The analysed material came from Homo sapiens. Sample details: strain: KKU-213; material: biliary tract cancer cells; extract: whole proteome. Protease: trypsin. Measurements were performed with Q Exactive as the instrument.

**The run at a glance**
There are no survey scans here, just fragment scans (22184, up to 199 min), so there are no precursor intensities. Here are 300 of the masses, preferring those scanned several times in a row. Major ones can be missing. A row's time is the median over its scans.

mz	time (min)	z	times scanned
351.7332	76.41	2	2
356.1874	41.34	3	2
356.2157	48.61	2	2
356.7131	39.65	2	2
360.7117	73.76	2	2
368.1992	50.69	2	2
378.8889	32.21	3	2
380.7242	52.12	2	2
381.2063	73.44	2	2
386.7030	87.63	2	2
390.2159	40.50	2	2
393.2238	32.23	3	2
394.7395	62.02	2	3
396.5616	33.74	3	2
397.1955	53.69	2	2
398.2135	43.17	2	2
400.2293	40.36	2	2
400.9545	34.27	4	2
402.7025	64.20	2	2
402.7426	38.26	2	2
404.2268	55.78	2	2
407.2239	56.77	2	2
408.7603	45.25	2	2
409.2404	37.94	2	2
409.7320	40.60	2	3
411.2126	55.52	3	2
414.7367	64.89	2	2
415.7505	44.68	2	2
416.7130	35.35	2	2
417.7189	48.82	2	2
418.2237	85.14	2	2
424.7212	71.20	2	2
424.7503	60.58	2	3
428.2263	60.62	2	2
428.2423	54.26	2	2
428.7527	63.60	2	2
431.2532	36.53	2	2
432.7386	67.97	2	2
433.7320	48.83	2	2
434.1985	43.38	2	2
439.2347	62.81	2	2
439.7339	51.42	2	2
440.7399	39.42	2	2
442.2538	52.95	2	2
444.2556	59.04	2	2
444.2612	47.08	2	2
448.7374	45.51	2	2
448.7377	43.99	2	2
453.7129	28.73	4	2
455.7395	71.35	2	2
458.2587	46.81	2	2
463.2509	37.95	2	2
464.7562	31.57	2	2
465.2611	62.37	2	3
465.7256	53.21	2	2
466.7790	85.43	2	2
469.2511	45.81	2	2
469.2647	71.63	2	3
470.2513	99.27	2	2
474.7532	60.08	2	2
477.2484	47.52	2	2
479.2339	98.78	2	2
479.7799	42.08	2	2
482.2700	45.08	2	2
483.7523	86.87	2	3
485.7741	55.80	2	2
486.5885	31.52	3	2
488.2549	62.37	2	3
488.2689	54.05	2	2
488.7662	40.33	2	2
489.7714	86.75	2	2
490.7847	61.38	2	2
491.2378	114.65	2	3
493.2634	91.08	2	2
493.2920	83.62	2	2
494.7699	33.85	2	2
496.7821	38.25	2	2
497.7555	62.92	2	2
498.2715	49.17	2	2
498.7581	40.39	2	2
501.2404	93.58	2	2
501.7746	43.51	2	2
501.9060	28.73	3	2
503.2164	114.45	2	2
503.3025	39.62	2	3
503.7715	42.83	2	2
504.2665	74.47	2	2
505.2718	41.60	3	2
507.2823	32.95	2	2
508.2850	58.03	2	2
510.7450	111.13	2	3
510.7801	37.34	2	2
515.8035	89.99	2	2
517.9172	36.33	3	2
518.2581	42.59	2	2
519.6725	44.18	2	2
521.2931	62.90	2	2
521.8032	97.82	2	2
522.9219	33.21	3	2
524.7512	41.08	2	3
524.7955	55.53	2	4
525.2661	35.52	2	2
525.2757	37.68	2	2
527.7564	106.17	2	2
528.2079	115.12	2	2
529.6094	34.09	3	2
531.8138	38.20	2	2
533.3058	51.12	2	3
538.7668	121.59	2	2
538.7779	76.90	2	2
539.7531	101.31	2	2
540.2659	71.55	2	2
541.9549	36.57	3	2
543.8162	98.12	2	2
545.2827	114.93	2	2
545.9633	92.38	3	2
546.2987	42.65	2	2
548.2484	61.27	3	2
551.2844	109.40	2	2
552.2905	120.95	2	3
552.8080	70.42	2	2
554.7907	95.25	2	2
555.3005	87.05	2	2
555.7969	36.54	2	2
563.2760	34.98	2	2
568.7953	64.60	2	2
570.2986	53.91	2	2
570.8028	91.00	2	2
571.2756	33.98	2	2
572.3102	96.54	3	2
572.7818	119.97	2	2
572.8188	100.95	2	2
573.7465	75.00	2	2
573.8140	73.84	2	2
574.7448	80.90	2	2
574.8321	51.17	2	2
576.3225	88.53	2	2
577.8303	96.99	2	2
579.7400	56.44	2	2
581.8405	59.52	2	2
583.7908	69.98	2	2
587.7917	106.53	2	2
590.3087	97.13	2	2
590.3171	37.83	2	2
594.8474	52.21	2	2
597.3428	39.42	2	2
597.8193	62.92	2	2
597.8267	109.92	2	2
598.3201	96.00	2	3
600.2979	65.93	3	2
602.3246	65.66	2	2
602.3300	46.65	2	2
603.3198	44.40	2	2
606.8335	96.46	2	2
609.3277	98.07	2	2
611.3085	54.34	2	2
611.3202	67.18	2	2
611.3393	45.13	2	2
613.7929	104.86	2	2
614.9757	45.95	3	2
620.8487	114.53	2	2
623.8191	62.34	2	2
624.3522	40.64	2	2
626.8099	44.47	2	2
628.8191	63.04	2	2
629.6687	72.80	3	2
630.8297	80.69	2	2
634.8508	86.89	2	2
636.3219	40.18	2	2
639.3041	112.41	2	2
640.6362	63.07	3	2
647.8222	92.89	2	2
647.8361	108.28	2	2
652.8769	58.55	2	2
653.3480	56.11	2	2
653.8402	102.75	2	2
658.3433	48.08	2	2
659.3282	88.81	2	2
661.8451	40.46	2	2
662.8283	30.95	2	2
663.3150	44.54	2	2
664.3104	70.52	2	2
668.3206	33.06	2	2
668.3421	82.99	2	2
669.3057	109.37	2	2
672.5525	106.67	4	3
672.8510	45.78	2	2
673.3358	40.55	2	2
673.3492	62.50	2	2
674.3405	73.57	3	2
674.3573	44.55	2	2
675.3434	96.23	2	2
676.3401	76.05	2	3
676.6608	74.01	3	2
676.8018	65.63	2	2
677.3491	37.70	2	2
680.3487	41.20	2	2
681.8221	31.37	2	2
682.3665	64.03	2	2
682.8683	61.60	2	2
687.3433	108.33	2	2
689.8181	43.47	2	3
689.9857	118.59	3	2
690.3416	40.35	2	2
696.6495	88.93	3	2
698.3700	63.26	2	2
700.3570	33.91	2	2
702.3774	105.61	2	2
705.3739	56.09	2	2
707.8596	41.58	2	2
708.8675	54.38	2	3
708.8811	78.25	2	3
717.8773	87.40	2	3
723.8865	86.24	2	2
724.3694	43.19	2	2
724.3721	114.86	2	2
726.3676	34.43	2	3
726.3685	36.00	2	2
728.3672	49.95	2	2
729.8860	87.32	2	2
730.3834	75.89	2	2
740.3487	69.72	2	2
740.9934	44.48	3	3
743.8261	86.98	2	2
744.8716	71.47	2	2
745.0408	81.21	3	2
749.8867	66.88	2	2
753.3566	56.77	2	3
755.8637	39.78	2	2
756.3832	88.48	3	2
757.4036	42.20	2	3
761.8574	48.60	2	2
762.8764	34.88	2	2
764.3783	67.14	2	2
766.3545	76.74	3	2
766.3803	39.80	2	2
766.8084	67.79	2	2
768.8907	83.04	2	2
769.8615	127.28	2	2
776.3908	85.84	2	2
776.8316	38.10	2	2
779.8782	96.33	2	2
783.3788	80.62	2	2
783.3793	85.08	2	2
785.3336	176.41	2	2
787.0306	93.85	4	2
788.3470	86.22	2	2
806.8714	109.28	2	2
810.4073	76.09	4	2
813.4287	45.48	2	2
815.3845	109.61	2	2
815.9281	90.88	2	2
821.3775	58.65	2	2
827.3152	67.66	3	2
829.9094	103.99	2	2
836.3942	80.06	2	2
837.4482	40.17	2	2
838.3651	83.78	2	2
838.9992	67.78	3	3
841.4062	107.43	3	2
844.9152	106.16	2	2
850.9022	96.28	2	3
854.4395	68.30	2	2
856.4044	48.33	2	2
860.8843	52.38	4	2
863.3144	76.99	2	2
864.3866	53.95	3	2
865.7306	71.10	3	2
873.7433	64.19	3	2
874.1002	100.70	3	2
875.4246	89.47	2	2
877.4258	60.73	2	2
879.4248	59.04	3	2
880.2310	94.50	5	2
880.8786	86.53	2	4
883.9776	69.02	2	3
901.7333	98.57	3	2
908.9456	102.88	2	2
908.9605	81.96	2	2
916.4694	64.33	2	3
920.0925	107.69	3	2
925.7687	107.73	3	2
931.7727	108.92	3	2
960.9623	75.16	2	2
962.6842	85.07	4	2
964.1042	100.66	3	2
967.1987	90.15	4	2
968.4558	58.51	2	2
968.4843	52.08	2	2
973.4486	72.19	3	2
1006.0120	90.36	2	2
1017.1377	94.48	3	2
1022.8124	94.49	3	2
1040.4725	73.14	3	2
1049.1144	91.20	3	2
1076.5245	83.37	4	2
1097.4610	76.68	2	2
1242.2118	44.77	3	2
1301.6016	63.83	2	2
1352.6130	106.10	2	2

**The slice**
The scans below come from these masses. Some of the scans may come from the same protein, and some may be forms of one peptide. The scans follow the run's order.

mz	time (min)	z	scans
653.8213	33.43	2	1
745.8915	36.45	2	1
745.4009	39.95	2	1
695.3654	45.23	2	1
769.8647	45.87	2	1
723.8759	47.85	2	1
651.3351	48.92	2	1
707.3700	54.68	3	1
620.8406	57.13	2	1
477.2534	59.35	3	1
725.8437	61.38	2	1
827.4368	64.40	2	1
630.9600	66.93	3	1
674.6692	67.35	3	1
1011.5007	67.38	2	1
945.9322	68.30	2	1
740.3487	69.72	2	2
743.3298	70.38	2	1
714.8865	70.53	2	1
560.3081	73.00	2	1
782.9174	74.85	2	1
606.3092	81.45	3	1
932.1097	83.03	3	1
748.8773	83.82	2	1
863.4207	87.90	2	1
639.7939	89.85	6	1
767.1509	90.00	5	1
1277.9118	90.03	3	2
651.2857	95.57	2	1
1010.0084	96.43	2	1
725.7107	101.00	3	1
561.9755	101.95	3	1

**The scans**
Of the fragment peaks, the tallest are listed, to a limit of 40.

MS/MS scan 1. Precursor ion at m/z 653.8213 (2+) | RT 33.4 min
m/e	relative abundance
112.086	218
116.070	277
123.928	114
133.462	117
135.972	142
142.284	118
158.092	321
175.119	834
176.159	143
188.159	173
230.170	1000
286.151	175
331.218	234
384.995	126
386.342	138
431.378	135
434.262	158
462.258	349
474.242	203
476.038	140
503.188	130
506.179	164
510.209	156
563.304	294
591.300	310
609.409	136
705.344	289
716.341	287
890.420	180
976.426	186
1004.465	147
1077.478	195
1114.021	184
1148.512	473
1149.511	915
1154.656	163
Peptide matches: {"[TMT6plex]-TMENQGNQR": "almost certain"}
From: Ran-binding protein 6 (RANBP6, O60518)
Annotation: immonium R-NH3 112.086, y1-NH3+ 158.092, y1+ 175.119, cleaved tag 230.170, y2-NH3+ 286.151, b1+ 331.218, a2+ 434.262, b2+ 462.258, y4+ 474.242, internal-MENQ 503.188, a3+ 563.304, b3+ 591.300, b4+ 705.344, y6+ 716.341, b6+ 890.420, y8+ 976.426, b7+ 1004.465

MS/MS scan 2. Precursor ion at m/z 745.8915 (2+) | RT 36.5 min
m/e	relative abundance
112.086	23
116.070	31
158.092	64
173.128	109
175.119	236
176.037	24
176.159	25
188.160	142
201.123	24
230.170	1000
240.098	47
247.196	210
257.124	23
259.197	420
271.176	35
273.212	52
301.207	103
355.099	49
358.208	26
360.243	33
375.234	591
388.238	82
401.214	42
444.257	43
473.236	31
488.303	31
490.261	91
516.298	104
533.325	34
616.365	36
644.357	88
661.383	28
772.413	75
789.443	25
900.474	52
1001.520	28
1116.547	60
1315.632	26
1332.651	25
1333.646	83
Peptide matches: {"[TMT6plex]-ASQQQQTN[Deamidated]SIR": "almost certain"}
From: Nibrin (NBN, O60934)
Annotation: immonium R-NH3 112.086, y1-NH3+ 158.092, internal-SI-CO 173.128, y1+ 175.119, internal-SI 201.123, cleaved tag 230.170, internal-QQ 257.124, y2-NH3+ 271.176, a1+ 273.212, b1+ 301.207, y3-NH3+ 358.208, a2+ 360.243, y3+ 375.234, b2+ 388.238, y4-NH3+ 473.236, a3+ 488.303, y4+ 490.261, b3+ 516.298, a4+ 616.365, b4+ 644.357, b5+ 772.413, b6+ 900.474, b7+ 1001.520, b8+ 1116.547

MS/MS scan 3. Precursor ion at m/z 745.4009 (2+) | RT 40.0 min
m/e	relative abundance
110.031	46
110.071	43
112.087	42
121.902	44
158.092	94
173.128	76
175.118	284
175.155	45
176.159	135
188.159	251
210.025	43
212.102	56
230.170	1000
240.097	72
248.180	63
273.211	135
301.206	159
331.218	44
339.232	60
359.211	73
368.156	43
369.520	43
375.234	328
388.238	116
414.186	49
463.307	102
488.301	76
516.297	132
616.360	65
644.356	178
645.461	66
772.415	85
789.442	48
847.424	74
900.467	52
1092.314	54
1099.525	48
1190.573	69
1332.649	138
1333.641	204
Compared with scan 2, the neutral mass is about 0.98 Da lighter. The peaks in common include that scan's b1+, b2+, b3+, b4+, b5+, b6+, y1+ and y3+.
Peptide matches: {"[TMT6plex]-ASQQQQTNSIR": "almost certain"}
From: Nibrin (NBN, O60934)
Annotation: immonium R-NH3 112.087, y1-NH3+ 158.092, y1+ 175.118, cleaved tag 230.170, a1+ 273.211, b1+ 301.206, y3+ 375.234, b2+ 388.238, a3+ 488.301, b3+ 516.297, a4+ 616.360, b4+ 644.356, b5+ 772.415, b6+ 900.467

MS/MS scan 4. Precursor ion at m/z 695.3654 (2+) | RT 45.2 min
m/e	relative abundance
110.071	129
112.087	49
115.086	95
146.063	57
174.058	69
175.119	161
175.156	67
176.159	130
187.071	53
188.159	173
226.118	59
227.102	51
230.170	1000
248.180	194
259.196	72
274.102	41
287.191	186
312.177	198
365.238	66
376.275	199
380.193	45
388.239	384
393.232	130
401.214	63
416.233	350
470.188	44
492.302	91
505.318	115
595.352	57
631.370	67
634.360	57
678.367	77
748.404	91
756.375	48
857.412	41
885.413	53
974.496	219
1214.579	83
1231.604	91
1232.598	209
Peptide matches: {"[TMT6plex]-GEPENEEK[TMT6plex]": "almost certain"}
From: Heterochromatin protein 1-binding protein 3 (HP1BP3, Q5SSJ5)
Annotation: cleaved tag 230.170, a1+ 259.196, b1+ 287.191, y1+ 376.275, a2+ 388.239, b2+ 416.233, internal-EPEN 470.188, y2+ 505.318, y3+ 634.360, y4+ 748.404, b5+ 756.375, b6+ 885.413, y6+ 974.496

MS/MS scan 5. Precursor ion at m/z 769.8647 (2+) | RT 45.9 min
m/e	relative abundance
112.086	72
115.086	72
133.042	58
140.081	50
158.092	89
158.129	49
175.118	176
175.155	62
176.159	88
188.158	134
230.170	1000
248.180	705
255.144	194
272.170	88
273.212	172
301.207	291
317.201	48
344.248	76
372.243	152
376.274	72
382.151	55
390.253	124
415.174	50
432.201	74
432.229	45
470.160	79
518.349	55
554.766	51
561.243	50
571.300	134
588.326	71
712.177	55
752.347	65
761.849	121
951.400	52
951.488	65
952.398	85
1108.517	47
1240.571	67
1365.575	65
Peptide matches: {"[TMT6plex]-SRDFNEEC[Carbamidomethyl]PR": "almost certain"}
From: Scaffold protein ILK (ILK, Q13418)
Annotation: immonium R-NH3 112.086, immonium C(cam) 133.042, y1-NH3+ 158.092, y1+ 175.118, cleaved tag 230.170, y2-NH3+ 255.144, y2+ 272.170, b1+ 317.201, y3-NH3+ 415.174, y3+ 432.201, y4+ 561.243, b3-NH3+ 571.300, b3+ 588.326, y7+ 951.400

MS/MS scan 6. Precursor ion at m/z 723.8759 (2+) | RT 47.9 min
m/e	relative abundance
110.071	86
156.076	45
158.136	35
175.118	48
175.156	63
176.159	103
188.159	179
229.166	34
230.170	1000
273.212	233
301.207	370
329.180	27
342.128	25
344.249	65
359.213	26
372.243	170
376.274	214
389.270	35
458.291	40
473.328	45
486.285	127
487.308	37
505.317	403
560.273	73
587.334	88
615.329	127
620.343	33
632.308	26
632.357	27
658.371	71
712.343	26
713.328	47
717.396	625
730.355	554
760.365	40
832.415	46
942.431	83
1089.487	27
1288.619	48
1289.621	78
Peptide matches: {"[TMT6plex]-AANEDPDEK[TMT6plex]": "almost certain"}
From: Cyclic AMP-dependent transcription factor ATF-2 (ATF2, P15336)
Annotation: cleaved tag 230.170, a1+ 273.212, b1+ 301.207, internal-EDP 342.128, a2+ 344.249, b2+ 372.243, y1+ 376.274, a3+ 458.291, b3+ 486.285, y2-H2O+ 487.308, y2+ 505.317, a4+ 587.334, b4+ 615.329, y3+ 620.343, b5-H2O+ 712.343, b5-NH3+ 713.328, y4+ 717.396, b5+ 730.355, y5+ 832.415, b7+ 942.431

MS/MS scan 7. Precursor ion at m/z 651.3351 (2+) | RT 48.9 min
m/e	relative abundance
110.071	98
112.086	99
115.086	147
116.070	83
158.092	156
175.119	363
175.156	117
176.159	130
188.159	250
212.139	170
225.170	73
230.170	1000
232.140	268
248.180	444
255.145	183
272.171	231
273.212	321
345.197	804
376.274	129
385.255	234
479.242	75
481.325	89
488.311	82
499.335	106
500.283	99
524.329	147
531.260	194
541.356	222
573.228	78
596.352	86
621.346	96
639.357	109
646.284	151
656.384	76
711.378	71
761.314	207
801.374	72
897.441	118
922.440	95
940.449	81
Peptide matches: unidentified

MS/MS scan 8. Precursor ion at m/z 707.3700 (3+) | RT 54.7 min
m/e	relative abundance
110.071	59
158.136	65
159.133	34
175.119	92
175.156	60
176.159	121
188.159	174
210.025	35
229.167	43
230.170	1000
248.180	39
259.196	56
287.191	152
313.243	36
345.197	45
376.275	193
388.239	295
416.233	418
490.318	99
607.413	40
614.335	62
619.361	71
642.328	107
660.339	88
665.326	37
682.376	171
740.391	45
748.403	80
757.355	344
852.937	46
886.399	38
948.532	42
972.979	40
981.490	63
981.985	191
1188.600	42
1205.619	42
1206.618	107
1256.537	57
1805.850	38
Relative to scan 4, this peptide measures about 730.37 Da heavier. Shared peaks include scan 4's b1+, b2+ and y1+.
Peptide matches: {"[TMT6plex]-GEPEN[Deamidated]EEK[TMT6plex]EENK[TMT6plex]": "almost certain"}
From: Heterochromatin protein 1-binding protein 3 (HP1BP3, Q5SSJ5)
Annotation: cleaved tag 230.170, a1+ 259.196, b1+ 287.191, y1+ 376.275, a2+ 388.239, b2+ 416.233, y2+ 490.318, a4+ 614.335, y3+ 619.361, b4+ 642.328, y7++ 682.376, y4+ 748.403, b5+ 757.355, y10++ 852.937, b6+ 886.399

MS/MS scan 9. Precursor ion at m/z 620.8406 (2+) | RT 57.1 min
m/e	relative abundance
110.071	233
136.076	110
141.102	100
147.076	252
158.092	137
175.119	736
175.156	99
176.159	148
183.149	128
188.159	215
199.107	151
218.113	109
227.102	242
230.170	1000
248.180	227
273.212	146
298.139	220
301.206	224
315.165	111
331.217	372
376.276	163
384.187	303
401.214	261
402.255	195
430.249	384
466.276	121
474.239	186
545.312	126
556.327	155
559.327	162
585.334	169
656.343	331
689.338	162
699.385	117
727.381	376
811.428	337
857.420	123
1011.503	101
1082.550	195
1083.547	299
Peptide matches: {"[TMT6plex]-AEPEAIPER": "almost certain"}
From: BLOC-2 complex member HPS3 (HPS3, Q969F9)
Annotation: y1-NH3+ 158.092, y1+ 175.119, cleaved tag 230.170, a1+ 273.212, internal-PEA 298.139, b1+ 301.206, y3-NH3+ 384.187, y3+ 401.214, a2+ 402.255, b2+ 430.249, y5+ 585.334, b4+ 656.343, a5+ 699.385, b5+ 727.381, y7+ 811.428

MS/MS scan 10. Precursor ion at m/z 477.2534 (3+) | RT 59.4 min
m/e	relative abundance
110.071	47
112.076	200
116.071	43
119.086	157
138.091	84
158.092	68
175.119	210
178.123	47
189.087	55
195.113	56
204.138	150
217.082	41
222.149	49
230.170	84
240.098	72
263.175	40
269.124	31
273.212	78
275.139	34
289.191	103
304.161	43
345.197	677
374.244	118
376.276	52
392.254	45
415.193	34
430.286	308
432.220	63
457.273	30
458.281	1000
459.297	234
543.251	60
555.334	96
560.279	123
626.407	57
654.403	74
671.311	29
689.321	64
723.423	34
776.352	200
Peptide matches: {"[TMT6plex]-DLPVSEQQER": "almost certain"}
From: 26S proteasome non-ATPase regulatory subunit 13 (PSMD13, Q9UNM6)
Annotation: y1-NH3+ 158.092, y1+ 175.119, internal-SE-CO 189.087, internal-SE 217.082, cleaved tag 230.170, y2+ 304.161, b1+ 345.197, y3-NH3+ 415.193, a2+ 430.286, y3+ 432.220, b2+ 458.281, y4-NH3+ 543.251, b3+ 555.334, y4+ 560.279, a4+ 626.407, b4+ 654.403, y5-H2O+ 671.311, y5+ 689.321, b5-H2O+ 723.423, y6+ 776.352

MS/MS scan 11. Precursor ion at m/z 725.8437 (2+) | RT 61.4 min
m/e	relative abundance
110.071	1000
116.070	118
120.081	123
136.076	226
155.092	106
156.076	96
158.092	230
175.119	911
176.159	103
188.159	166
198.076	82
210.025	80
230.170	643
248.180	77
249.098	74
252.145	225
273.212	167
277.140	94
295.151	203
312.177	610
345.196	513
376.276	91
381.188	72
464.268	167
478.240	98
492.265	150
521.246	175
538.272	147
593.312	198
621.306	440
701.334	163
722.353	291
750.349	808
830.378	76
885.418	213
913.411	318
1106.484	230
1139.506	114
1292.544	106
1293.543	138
Peptide matches: {"[TMT6plex]-DFEEYPEHR": "almost certain"}
From: Exportin-1 (XPO1, O14980)
Annotation: immonium H 110.071, immonium F 120.081, immonium Y 136.076, y1-NH3+ 158.092, y1+ 175.119, cleaved tag 230.170, y2-NH3+ 295.151, y2+ 312.177, b1+ 345.196, a2+ 464.268, b2+ 492.265, y4-NH3+ 521.246, y4+ 538.272, a3+ 593.312, b3+ 621.306, y5+ 701.334, a4+ 722.353, b4+ 750.349, y6+ 830.378, a5+ 885.418, b5+ 913.411, y8+ 1106.484, b7+ 1139.506

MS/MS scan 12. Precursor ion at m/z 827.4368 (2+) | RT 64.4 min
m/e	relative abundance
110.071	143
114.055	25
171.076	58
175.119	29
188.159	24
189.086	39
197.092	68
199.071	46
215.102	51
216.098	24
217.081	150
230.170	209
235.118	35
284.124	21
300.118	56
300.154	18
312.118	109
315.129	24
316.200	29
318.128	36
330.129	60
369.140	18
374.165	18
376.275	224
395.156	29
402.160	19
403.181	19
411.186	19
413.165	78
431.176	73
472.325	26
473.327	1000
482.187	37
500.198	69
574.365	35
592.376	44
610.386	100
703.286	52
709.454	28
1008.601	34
Peptide matches: {"[Acetyl]-ATDTSQGELVHPK[TMT6plex]": "almost certain"}
From: Heterochromatin protein 1-binding protein 3 (HP1BP3, Q5SSJ5)
Annotation: immonium H 110.071, b1+ 114.055, internal-TS-H2O 171.076, internal-TS 189.086, b2-H2O+ 197.092, internal-TD-H2O 199.071, b2+ 215.102, internal-SQ 216.098, internal-TD 217.081, cleaved tag 230.170, internal-HP 235.118, internal-TDT-H2O 300.118, internal-GEL 300.154, b3-H2O+ 312.118, internal-QGE 315.129, internal-TDT 318.128, b3+ 330.129, internal-TSQG 374.165, y1+ 376.275, internal-SQGE 402.160, a4+ 403.181, b4-H2O+ 413.165, b4+ 431.176, y2+ 473.327, b5-H2O+ 500.198, y3-H2O+ 592.376, y3+ 610.386, b7+ 703.286, y4+ 709.454, y7+ 1008.601

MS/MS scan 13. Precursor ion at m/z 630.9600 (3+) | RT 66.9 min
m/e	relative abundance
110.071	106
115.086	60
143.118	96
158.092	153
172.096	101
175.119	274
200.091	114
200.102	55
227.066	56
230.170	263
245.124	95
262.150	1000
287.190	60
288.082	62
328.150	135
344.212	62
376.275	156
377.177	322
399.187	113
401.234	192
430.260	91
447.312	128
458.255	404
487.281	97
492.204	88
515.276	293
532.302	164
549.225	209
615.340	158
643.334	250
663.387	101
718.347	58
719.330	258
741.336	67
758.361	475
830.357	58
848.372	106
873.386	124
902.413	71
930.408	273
Peptide matches: {"[TMT6plex]-GGGGGQDN[Deamidated]GLEGLGN[Deamidated]DSR": "almost certain"}
From: U1 small nuclear ribonucleoprotein 70 kDa (SNRNP70, P08621)
Annotation: y1-NH3+ 158.092, y1+ 175.119, cleaved tag 230.170, y2-NH3+ 245.124, y2+ 262.150, b1+ 287.190, internal-DN[Deamidated]G 288.082, b2+ 344.212, y3+ 377.177, b3+ 401.234, a4+ 430.260, b4+ 458.255, a5+ 487.281, y4+ 492.204, b5+ 515.276, y5+ 549.225, a6+ 615.340, b6+ 643.334, y7+ 719.330, b7-NH3+ 741.336, b7+ 758.361, y8-H2O+ 830.357, y8+ 848.372, b8+ 873.386, a9+ 902.413, b9+ 930.408

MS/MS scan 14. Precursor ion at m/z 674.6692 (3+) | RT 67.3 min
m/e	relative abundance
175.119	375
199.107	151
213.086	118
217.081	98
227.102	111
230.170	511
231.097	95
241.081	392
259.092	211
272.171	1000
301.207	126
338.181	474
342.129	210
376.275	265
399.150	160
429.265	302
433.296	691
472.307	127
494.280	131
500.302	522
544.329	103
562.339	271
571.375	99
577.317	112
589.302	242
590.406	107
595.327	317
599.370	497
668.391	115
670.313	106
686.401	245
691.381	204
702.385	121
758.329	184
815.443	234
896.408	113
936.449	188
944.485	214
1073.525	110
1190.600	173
Peptide matches: {"[TMT6plex]-AQAVSEEEEEEEGK[TMT6plex]": "almost certain"}
From: ATP-dependent RNA helicase DDX24 (DDX24, Q9GZR7)
Annotation: internal-SE 217.081, cleaved tag 230.170, internal-EE-CO 231.097, internal-EE-H2O 241.081, internal-EE 259.092, b1+ 301.207, y1+ 376.275, b2+ 429.265, y2+ 433.296, a3+ 472.307, b3+ 500.302, y3-H2O+ 544.329, y3+ 562.339, a4+ 571.375, b4+ 599.370, b5-H2O+ 668.391, b5+ 686.401, y4+ 691.381, b6+ 815.443, b7+ 944.485, b8+ 1073.525

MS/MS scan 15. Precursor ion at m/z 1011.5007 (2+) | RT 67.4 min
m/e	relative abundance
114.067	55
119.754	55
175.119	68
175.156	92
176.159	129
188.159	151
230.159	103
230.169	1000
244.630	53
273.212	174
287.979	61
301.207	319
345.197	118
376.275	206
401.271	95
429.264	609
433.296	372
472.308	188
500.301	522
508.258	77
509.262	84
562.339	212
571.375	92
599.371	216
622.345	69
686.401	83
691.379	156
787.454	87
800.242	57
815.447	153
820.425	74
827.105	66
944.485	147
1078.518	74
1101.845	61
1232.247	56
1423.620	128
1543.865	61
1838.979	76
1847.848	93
Same neutral mass as scan 14, in a different charge state and at about the same time. Recurring here: that scan's b4+, b5+, b6+, b7+, y1+, y2+, y3+ and y4+.
Peptide matches: {"[TMT6plex]-AQAVSEEEEEEEGK[TMT6plex]": "almost certain"}
From: ATP-dependent RNA helicase DDX24 (DDX24, Q9GZR7)
Annotation: cleaved tag 230.169, a1+ 273.212, b1+ 301.207, y1+ 376.275, a2+ 401.271, b2+ 429.264, y2+ 433.296, a3+ 472.308, b3+ 500.301, y3+ 562.339, a4+ 571.375, b4+ 599.371, b5+ 686.401, y4+ 691.379, a6+ 787.454, b6+ 815.447, y5+ 820.425, b7+ 944.485, y7+ 1078.518, y10+ 1423.620

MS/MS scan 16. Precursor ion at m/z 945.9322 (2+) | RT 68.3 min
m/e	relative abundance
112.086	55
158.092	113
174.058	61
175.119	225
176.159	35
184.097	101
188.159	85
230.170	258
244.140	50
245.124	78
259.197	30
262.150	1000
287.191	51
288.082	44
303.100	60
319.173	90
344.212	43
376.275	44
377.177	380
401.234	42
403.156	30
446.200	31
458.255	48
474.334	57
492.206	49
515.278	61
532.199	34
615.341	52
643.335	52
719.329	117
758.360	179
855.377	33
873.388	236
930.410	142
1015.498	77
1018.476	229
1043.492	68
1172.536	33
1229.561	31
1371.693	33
Same neutral mass as scan 13, in a different charge state. Recurring here: scan 13's b7+, b8+, b9+, y1+, y2+, y3+, y4+ and y7+.
Peptide matches: {"[TMT6plex]-GGGGGQDN[Deamidated]GLEGLGN[Deamidated]DSR": "almost certain"}
From: U1 small nuclear ribonucleoprotein 70 kDa (SNRNP70, P08621)
Annotation: immonium R-NH3 112.086, y1-NH3+ 158.092, y1+ 175.119, cleaved tag 230.170, y2-H2O+ 244.140, y2-NH3+ 245.124, a1+ 259.197, y2+ 262.150, b1+ 287.191, internal-DN[Deamidated]G 288.082, b2+ 344.212, y3+ 377.177, b3+ 401.234, b4+ 458.255, y4+ 492.206, b5+ 515.278, y5-NH3+ 532.199, a6+ 615.341, b6+ 643.335, y7+ 719.329, b7+ 758.360, b8-H2O+ 855.377, b8+ 873.388, b9+ 930.410, a10+ 1015.498, y10+ 1018.476, b10+ 1043.492, b11+ 1172.536, b12+ 1229.561

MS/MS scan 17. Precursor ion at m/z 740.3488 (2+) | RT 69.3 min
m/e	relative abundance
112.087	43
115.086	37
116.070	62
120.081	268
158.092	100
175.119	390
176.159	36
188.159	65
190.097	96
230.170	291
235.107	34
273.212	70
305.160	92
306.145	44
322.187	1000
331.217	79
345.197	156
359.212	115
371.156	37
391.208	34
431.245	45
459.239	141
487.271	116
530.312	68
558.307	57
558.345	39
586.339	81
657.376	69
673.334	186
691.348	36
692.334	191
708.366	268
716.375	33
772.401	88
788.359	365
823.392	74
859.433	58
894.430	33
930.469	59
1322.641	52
Peptide matches: {"[TMT6plex]-DNVDDPTGN[Deamidated]FR": "almost certain"}
From: Vesicular integral-membrane protein VIP36 (LMAN2, Q12907)
Annotation: immonium R-NH3 112.087, immonium F 120.081, y1-NH3+ 158.092, y1+ 175.119, cleaved tag 230.170, y2-NH3+ 305.160, y2+ 322.187, b1+ 345.197, internal-DPTG 371.156, a2+ 431.245, b2+ 459.239, a3+ 530.312, b3+ 558.307, b4+ 673.334, y6+ 692.334, b5+ 788.359

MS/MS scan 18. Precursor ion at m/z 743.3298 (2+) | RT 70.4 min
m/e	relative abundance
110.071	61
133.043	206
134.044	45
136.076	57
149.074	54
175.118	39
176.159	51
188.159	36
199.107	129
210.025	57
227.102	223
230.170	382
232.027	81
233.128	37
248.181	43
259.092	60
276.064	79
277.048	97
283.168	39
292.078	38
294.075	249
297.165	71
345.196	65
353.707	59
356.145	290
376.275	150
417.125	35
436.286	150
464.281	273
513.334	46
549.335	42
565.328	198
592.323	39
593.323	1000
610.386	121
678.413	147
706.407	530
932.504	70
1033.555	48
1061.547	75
Peptide matches: {"[TMT6plex]-PHEIPEEMC[Carbamidomethyl]D": "almost certain"}
From: Exportin-1 (XPO1, O14980)
Annotation: immonium H 110.071, immonium C(cam) 133.043, y1+ 134.044, internal-PE-CO 199.107, internal-PE 227.102, cleaved tag 230.170, internal-EE 259.092, y2-H2O+ 276.064, internal-MC[Carbamidomethyl] 292.078, y2+ 294.075, internal-PEE 356.145, a2+ 436.286, b2+ 464.281, a3+ 565.328, b3+ 593.323, a4+ 678.413, b4+ 706.407, b6+ 932.504, a7+ 1033.555, b7+ 1061.547

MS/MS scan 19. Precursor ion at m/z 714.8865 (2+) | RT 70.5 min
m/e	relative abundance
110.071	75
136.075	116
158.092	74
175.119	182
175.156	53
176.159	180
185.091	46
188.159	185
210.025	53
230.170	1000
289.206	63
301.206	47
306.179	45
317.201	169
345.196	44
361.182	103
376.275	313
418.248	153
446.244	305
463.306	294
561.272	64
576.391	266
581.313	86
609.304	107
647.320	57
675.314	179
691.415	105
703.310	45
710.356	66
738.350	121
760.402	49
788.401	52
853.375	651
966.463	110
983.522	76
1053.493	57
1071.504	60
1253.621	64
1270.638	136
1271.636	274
Peptide matches: {"[TMT6plex]-N[Deamidated]YTEDLSK[TMT6plex]": "more likely than not", "[TMT6plex]-N[Deamidated]TYEDLSK[TMT6plex]": "less likely"}
Two adjacent residues could be the other way round.
From: BLOC-2 complex member HPS3 (HPS3, Q969F9), if the peptide is right
Annotation, assuming the first: immonium Y 136.075, cleaved tag 230.170, a1+ 317.201, b1+ 345.196, y1+ 376.275, y2+ 463.306, y3+ 576.391, a3+ 581.313, b3+ 609.304, y4+ 691.415, a4+ 710.356, b4+ 738.350, b5+ 853.375, b6+ 966.463, b7+ 1053.493

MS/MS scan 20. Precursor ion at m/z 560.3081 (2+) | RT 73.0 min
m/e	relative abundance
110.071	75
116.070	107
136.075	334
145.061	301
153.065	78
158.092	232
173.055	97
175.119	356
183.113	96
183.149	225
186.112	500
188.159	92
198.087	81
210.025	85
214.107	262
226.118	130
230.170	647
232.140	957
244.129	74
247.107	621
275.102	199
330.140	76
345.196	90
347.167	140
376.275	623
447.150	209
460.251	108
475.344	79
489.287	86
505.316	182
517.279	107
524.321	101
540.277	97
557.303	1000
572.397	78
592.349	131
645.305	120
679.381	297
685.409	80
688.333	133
Peptide matches: unknown

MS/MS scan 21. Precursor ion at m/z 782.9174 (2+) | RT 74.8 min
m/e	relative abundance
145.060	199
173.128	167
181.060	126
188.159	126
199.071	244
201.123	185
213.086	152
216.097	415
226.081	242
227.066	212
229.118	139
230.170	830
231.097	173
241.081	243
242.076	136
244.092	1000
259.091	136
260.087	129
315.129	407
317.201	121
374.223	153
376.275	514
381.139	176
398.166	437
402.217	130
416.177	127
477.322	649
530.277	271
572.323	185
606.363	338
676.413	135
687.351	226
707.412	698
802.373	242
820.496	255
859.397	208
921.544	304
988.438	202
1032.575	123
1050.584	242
Peptide matches: {"NEATVETLTETK[TMT6plex]": "almost certain"}
From: ATP-dependent RNA helicase DDX24 (DDX24, Q9GZR7)
Annotation: internal-TV-CO 173.128, internal-TV 201.123, internal-ET-H2O 213.086, a2+ 216.097, b2-H2O+ 226.081, b2-NH3+ 227.066, internal-VE 229.118, cleaved tag 230.170, internal-ET 231.097, b2+ 244.092, b3+ 315.129, y1+ 376.275, b4-H2O+ 398.166, b4+ 416.177, y2+ 477.322, y3+ 606.363, y4+ 707.412, y5+ 820.496, y6+ 921.544, y7-H2O+ 1032.575, y7+ 1050.584

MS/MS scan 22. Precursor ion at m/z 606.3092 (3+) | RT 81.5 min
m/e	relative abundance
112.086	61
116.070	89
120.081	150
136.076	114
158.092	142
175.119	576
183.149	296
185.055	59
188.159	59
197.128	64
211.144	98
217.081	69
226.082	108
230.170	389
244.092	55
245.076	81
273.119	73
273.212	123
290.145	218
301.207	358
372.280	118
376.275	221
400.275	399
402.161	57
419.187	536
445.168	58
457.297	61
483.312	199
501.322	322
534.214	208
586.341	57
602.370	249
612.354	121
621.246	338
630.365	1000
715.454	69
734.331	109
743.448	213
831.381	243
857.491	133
Peptide matches: {"[TMT6plex]-AVTELNEPLSN[Deamidated]EDR": "almost certain"}
From: 14-3-3 protein eta (YWHAH, Q04917)
Annotation: immonium R-NH3 112.086, y1-NH3+ 158.092, y1+ 175.119, internal-PL-CO 183.149, internal-PL 211.144, internal-N[Deamidated]E-CO 217.081, internal-NE-H2O 226.082, cleaved tag 230.170, internal-NE 244.092, internal-N[Deamidated]E 245.076, y2-NH3+ 273.119, a1+ 273.212, y2+ 290.145, b1+ 301.207, a2+ 372.280, b2+ 400.275, y3-NH3+ 402.161, y3+ 419.187, b3-H2O+ 483.312, b3+ 501.322, y4+ 534.214, a4+ 602.370, b4-H2O+ 612.354, y5+ 621.246, b4+ 630.365, a5+ 715.454, y6+ 734.331, b5+ 743.448, y7+ 831.381, b6+ 857.491

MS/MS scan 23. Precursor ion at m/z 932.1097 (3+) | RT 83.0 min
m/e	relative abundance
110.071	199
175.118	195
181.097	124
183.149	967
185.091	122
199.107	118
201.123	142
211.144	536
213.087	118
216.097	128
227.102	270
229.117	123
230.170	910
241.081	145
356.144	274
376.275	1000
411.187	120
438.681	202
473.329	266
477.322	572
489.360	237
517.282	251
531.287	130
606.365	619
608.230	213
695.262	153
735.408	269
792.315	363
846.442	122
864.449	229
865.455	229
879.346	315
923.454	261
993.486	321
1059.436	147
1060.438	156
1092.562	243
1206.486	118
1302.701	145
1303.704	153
Peptide matches: {"[Acetyl]-AAPEEHDSPTEASQPIVEEEETK[TMT6plex]": "almost certain"}
From: Probable ATP-dependent RNA helicase DDX47 (DDX47, Q9H0S4)
Annotation: immonium H 110.071, internal-PT-H2O 181.097, internal-PI-CO 183.149, b2+ 185.091, internal-PT 199.107, internal-VE-CO 201.123, internal-PI 211.144, internal-SQ 216.097, internal-PE 227.102, internal-VE 229.117, cleaved tag 230.170, internal-PEE 356.144, y1+ 376.275, b4+ 411.187, y2+ 477.322, y3+ 606.365, internal-PEEHD 608.230, internal-PEEHDS 695.262, y4+ 735.408, b7+ 792.315, y5-H2O+ 846.442, y5+ 864.449, y5+ 13C 865.455, b8+ 879.346, y6+ 993.486, b10-H2O+ 1059.436, b10-H2O+ 13C 1060.438, y7+ 1092.562, b11+ 1206.486, y9+ 1302.701, y9+ 13C 1303.704

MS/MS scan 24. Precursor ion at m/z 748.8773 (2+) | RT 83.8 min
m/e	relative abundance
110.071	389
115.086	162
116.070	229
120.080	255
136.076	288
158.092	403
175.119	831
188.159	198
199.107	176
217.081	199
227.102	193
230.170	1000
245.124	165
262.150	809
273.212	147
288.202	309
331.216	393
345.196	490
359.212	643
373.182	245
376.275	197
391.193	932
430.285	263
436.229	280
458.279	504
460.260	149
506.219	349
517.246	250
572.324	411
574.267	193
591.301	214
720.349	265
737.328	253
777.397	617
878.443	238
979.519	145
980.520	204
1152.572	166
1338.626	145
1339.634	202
Peptide matches: {"[TMT6plex]-EVFGDTLN[Deamidated]ESR": "almost certain"}
From: BTB/POZ domain-containing protein KCTD12 (KCTD12, Q96CX2) (or a close relative)
Annotation: immonium F 120.080, y1-NH3+ 158.092, y1+ 175.119, internal-DT 217.081, cleaved tag 230.170, y2-NH3+ 245.124, y2+ 262.150, a1+ 331.216, b1+ 359.212, y3-H2O+ 373.182, y3+ 391.193, a2+ 430.285, b2+ 458.279, y4+ 506.219, y6+ 720.349, b5+ 777.397, b6+ 878.443

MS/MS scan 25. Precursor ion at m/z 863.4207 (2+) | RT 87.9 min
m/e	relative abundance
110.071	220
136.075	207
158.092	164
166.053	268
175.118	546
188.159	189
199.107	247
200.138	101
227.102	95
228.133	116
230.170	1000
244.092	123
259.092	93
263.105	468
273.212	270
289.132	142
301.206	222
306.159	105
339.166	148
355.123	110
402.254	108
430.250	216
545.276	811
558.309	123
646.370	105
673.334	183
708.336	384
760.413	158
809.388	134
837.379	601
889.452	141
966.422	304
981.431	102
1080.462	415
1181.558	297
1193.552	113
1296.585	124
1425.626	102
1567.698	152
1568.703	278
Peptide matches: {"[TMT6plex]-AEDYEENLQVMR": "almost certain"}
From: Kinesin-like protein KIF23 (KIF23, Q02241)
Annotation: immonium Y 136.075, y1-NH3+ 158.092, y1+ 175.118, internal-NL-CO 200.138, internal-NL 228.133, cleaved tag 230.170, internal-EN 244.092, internal-EE 259.092, a1+ 273.212, y2-NH3+ 289.132, b1+ 301.206, y2+ 306.159, a2+ 402.254, b2+ 430.250, b3+ 545.276, y5+ 646.370, b4+ 708.336, y6+ 760.413, a5+ 809.388, b5+ 837.379, y7+ 889.452, b6+ 966.422, b7+ 1080.462, y9+ 1181.558, b8+ 1193.552, y10+ 1296.585, y11+ 1425.626

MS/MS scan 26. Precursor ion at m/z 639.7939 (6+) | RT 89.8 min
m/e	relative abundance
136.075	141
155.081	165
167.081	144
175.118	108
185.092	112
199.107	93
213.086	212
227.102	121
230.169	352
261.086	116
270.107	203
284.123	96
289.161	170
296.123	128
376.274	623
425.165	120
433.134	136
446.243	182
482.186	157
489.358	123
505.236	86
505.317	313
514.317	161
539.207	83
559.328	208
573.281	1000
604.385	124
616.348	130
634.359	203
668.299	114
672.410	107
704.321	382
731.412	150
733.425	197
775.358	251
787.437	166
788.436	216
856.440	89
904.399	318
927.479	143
Peptide matches: {"[TMT6plex]-GGGGDMAEPSEAGDAPPDDGPPGELGPDGPDGPEEK[TMT6plex] selected as M+2": "highly likely"}
From: U1 small nuclear ribonucleoprotein 70 kDa (SNRNP70, P08621)
Annotation: internal-GP 155.081, internal-PS-H2O 167.081, internal-PS 185.092, internal-EP-CO 199.107, internal-PD 213.086, internal-EP 227.102, cleaved tag 230.169, internal-DGP 270.107, internal-DAP 284.123, y1+ 376.274, internal-PPDD 425.165, internal-PPDDG 482.186, y2+ 505.317, internal-PDGPDG 539.207, b5+ 573.281, y3-H2O+ 616.348, y3+ 634.359, b6+ 704.321, y4+ 731.412, b7+ 775.358, y5+ 788.436, b8+ 904.399

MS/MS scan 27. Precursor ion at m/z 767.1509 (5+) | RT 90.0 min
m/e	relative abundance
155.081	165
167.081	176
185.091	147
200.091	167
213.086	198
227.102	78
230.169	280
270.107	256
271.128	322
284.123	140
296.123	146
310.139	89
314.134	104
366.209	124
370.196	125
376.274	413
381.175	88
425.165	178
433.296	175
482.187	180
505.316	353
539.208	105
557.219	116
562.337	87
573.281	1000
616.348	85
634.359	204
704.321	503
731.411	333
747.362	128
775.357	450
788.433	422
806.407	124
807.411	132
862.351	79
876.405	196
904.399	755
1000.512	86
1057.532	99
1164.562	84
Peptide matches: {"[TMT6plex]-GGGGDMAEPSEAGDAPPDDGPPGELGPDGPDGPEEK[TMT6plex]": "highly likely"}
From: U1 small nuclear ribonucleoprotein 70 kDa (SNRNP70, P08621)
Annotation: internal-GP 155.081, internal-PS-H2O 167.081, internal-PS 185.091, internal-PD 213.086, internal-EP 227.102, cleaved tag 230.169, internal-DGP 270.107, internal-DAP 284.123, internal-EPS-H2O 296.123, internal-PPD 310.139, internal-EPS 314.134, y4++ 366.209, y1+ 376.274, internal-DAPP 381.175, internal-PPDD 425.165, internal-PPDDG 482.187, y2+ 505.316, internal-PDGPDG 539.208, internal-PSEAGD 557.219, b5+ 573.281, y3-H2O+ 616.348, y3+ 634.359, b6+ 704.321, y4+ 731.411, a7+ 747.362, b7+ 775.357, y5+ 788.433, a8+ 876.405, b8+ 904.399, y7+ 1000.512, y8+ 1057.532

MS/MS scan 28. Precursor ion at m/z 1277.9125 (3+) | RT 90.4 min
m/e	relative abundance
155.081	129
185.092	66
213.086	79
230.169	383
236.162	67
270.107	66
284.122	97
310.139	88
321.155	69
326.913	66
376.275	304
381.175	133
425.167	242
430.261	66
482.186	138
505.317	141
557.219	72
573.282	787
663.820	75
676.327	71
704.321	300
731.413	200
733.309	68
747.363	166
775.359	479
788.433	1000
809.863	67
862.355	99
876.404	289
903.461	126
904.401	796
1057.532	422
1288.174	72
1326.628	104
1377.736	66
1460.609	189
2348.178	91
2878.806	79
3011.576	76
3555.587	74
The same neutral mass as scan 27, at another charge and at about the same time. Recurring here: scan 27's b6+, b7+, b8+, y1+, y2+, y4+, y5+ and y8+.
Peptide matches: {"[TMT6plex]-GGGGDMAEPSEAGDAPPDDGPPGELGPDGPDGPEEK[TMT6plex]": "highly likely"}
From: U1 small nuclear ribonucleoprotein 70 kDa (SNRNP70, P08621)
Annotation: internal-GP 155.081, internal-PS 185.092, internal-PD 213.086, cleaved tag 230.169, internal-DGP 270.107, internal-DAP 284.122, internal-PPD 310.139, y1+ 376.275, internal-DAPP 381.175, internal-PPDD 425.167, internal-PPDDG 482.186, y2+ 505.317, internal-PSEAGD 557.219, b5+ 573.282, y11++ 663.820, a6+ 676.327, b6+ 704.321, y4+ 731.413, a7+ 747.363, b7+ 775.359, y5+ 788.433, a8+ 876.404, y6+ 903.461, b8+ 904.401, y8+ 1057.532, y11+ 1326.628, b14+ 1460.609

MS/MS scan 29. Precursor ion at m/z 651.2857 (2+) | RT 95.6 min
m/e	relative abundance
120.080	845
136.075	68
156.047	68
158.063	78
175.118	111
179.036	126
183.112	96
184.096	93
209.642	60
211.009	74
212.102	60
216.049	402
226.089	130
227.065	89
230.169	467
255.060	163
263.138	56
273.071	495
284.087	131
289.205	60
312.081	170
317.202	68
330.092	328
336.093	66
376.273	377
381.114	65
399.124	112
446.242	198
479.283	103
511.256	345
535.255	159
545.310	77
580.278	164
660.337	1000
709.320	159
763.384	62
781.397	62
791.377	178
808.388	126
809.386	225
Peptide matches: no confident match

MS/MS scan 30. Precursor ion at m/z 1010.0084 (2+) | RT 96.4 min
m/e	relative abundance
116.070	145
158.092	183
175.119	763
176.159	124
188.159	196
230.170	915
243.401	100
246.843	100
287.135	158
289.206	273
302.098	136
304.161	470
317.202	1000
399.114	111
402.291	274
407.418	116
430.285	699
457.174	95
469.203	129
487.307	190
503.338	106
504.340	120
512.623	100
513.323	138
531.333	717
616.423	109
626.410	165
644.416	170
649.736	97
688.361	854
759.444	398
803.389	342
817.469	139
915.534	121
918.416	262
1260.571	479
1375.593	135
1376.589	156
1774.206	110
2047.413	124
Peptide matches: {"[TMT6plex]-SLTIN[Deamidated]GVADDDALAEER": "almost certain"}
From: DnaJ homolog subfamily B member 6 (DNAJB6, O75190)
Annotation: y1-NH3+ 158.092, y1+ 175.119, cleaved tag 230.170, y2-NH3+ 287.135, a1+ 289.206, internal-ADD 302.098, y2+ 304.161, b1+ 317.202, a2+ 402.291, b2+ 430.285, a3+ 503.338, b3-H2O+ 513.323, b3+ 531.333, a4+ 616.423, b4-H2O+ 626.410, b4+ 644.416, y6+ 688.361, b5+ 759.444, y7+ 803.389, b7+ 915.534, y8+ 918.416, y12+ 1260.571, y13+ 1375.593, y13+ 13C 1376.589

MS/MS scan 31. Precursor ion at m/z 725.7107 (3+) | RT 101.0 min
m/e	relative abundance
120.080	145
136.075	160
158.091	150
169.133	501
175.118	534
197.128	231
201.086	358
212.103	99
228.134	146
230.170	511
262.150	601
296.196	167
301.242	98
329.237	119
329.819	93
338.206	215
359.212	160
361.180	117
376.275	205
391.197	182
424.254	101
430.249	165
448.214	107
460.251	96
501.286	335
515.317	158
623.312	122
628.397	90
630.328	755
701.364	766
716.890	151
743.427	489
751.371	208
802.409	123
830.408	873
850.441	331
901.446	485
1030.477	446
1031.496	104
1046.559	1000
Peptide matches: {"[TMT6plex]-EAAEAEAEVPVVQYVGER": "almost certain"}
From: RCC1-like G exchanging factor-like protein (RCC1L, Q96I51)
Annotation: immonium Y 136.075, y1-NH3+ 158.091, internal-VP-CO 169.133, y1+ 175.118, internal-VP 197.128, internal-AE 201.086, internal-VQ 228.134, cleaved tag 230.170, internal-VPV 296.196, b1+ 359.212, y3+ 361.180, internal-VQY 391.197, internal-PVVQ 424.254, b2+ 430.249, y4+ 460.251, b3+ 501.286, y5+ 623.312, b4+ 630.328, b5+ 701.364, y6+ 751.371, a6+ 802.409, b6+ 830.408, y7+ 850.441, b7+ 901.446, b8+ 1030.477, y9+ 1046.559

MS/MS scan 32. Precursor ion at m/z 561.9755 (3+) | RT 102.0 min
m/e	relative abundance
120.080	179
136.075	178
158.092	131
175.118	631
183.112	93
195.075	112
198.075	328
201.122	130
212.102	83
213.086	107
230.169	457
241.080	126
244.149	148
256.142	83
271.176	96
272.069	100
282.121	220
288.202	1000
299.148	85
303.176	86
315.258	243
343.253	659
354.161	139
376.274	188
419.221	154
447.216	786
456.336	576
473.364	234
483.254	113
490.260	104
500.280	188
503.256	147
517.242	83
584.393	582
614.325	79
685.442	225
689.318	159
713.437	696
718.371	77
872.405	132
Peptide matches: {"[TMT6plex]-IIQEVEENPDLR": "almost certain"}
From: Major centromere autoantigen B (CENPB, P07199)
Annotation: y1-NH3+ 158.092, y1+ 175.118, internal-NP 212.102, internal-PD 213.086, cleaved tag 230.169, y2-NH3+ 271.176, y2+ 288.202, y5-NH3++ 299.148, a1+ 315.258, b1+ 343.253, b2+ 456.336, y4-NH3+ 483.254, y4+ 500.280, b3+ 584.393, y5+ 614.325, a4+ 685.442, b4+ 713.437, y7+ 872.405

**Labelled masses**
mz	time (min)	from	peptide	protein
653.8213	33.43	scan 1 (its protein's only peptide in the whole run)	[TMT6plex]-TMENQGNQR	RANBP6 (rests on one peptide)
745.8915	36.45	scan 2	[TMT6plex]-ASQQQQTN[Deamidated]SIR	NBN
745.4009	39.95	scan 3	[TMT6plex]-ASQQQQTNSIR	NBN
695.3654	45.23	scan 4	[TMT6plex]-GEPENEEK[TMT6plex]	HP1BP3
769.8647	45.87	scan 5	[TMT6plex]-SRDFNEEC[Carbamidomethyl]PR	ILK
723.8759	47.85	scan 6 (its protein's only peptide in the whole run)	[TMT6plex]-AANEDPDEK[TMT6plex]	ATF2 (rests on one peptide)
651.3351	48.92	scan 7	unknown	-
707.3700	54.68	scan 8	[TMT6plex]-GEPEN[Deamidated]EEK[TMT6plex]EENK[TMT6plex]	HP1BP3
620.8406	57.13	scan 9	[TMT6plex]-AEPEAIPER	HPS3
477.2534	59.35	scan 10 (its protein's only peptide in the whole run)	[TMT6plex]-DLPVSEQQER	PSMD13 (rests on one peptide)
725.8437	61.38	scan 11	[TMT6plex]-DFEEYPEHR	XPO1
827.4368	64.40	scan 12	[Acetyl]-ATDTSQGELVHPK[TMT6plex]	HP1BP3
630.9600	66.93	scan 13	[TMT6plex]-GGGGGQDN[Deamidated]GLEGLGN[Deamidated]DSR	SNRNP70
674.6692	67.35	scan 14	[TMT6plex]-AQAVSEEEEEEEGK[TMT6plex]	DDX24
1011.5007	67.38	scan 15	[TMT6plex]-AQAVSEEEEEEEGK[TMT6plex]	DDX24
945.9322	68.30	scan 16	[TMT6plex]-GGGGGQDN[Deamidated]GLEGLGN[Deamidated]DSR	SNRNP70
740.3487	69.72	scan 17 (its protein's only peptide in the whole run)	[TMT6plex]-DNVDDPTGN[Deamidated]FR	LMAN2 (rests on one peptide)
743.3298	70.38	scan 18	[TMT6plex]-PHEIPEEMC[Carbamidomethyl]D	XPO1
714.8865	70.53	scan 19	[TMT6plex]-N[Deamidated]YTEDLSK[TMT6plex] (uncertain)	HPS3, if the peptide is right
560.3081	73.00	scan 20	unknown	-
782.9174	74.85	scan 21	NEATVETLTETK[TMT6plex]	DDX24
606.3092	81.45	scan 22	[TMT6plex]-AVTELNEPLSN[Deamidated]EDR	YWHAH
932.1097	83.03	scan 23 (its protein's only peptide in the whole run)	[Acetyl]-AAPEEHDSPTEASQPIVEEEETK[TMT6plex]	DDX47 (rests on one peptide)
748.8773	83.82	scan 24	[TMT6plex]-EVFGDTLN[Deamidated]ESR	KCTD12 (or a close relative)
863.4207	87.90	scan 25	[TMT6plex]-AEDYEENLQVMR	KIF23
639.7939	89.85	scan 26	[TMT6plex]-GGGGDMAEPSEAGDAPPDDGPPGELGPDGPDGPEEK[TMT6plex] selected as M+2	SNRNP70
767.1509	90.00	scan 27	[TMT6plex]-GGGGDMAEPSEAGDAPPDDGPPGELGPDGPDGPEEK[TMT6plex]	SNRNP70
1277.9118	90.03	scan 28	[TMT6plex]-GGGGDMAEPSEAGDAPPDDGPPGELGPDGPDGPEEK[TMT6plex]	SNRNP70
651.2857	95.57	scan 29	unknown	-
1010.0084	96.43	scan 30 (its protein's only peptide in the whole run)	[TMT6plex]-SLTIN[Deamidated]GVADDDALAEER	DNAJB6 (rests on one peptide)
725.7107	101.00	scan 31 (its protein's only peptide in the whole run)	[TMT6plex]-EAAEAEAEVPVVQYVGER	RCC1L (rests on one peptide)
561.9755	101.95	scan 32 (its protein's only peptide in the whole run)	[TMT6plex]-IIQEVEENPDLR	CENPB (rests on one peptide)

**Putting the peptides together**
- Scans 4, 8 and 12: 3 peptides of Heterochromatin protein 1-binding protein 3 (HP1BP3, Q5SSJ5). These scans cover residues 2-14 and 98-109 of its 553 residues.
- Scans 11 and 18: 2 peptides of Exportin-1 (XPO1, O14980). These scans cover residues 837-845 and 1062-1071 of its 1071 residues.
- Scans 13, 16, 26, 27 and 28: 2 peptides of U1 small nuclear ribonucleoprotein 70 kDa (SNRNP70, P08621). These scans cover residues 311-346 and 394-411 of its 437 residues.
- Scans 14, 15 and 21: 2 peptides of ATP-dependent RNA helicase DDX24 (DDX24, Q9GZR7). These scans cover residues 78-91 and 556-567 of its 859 residues.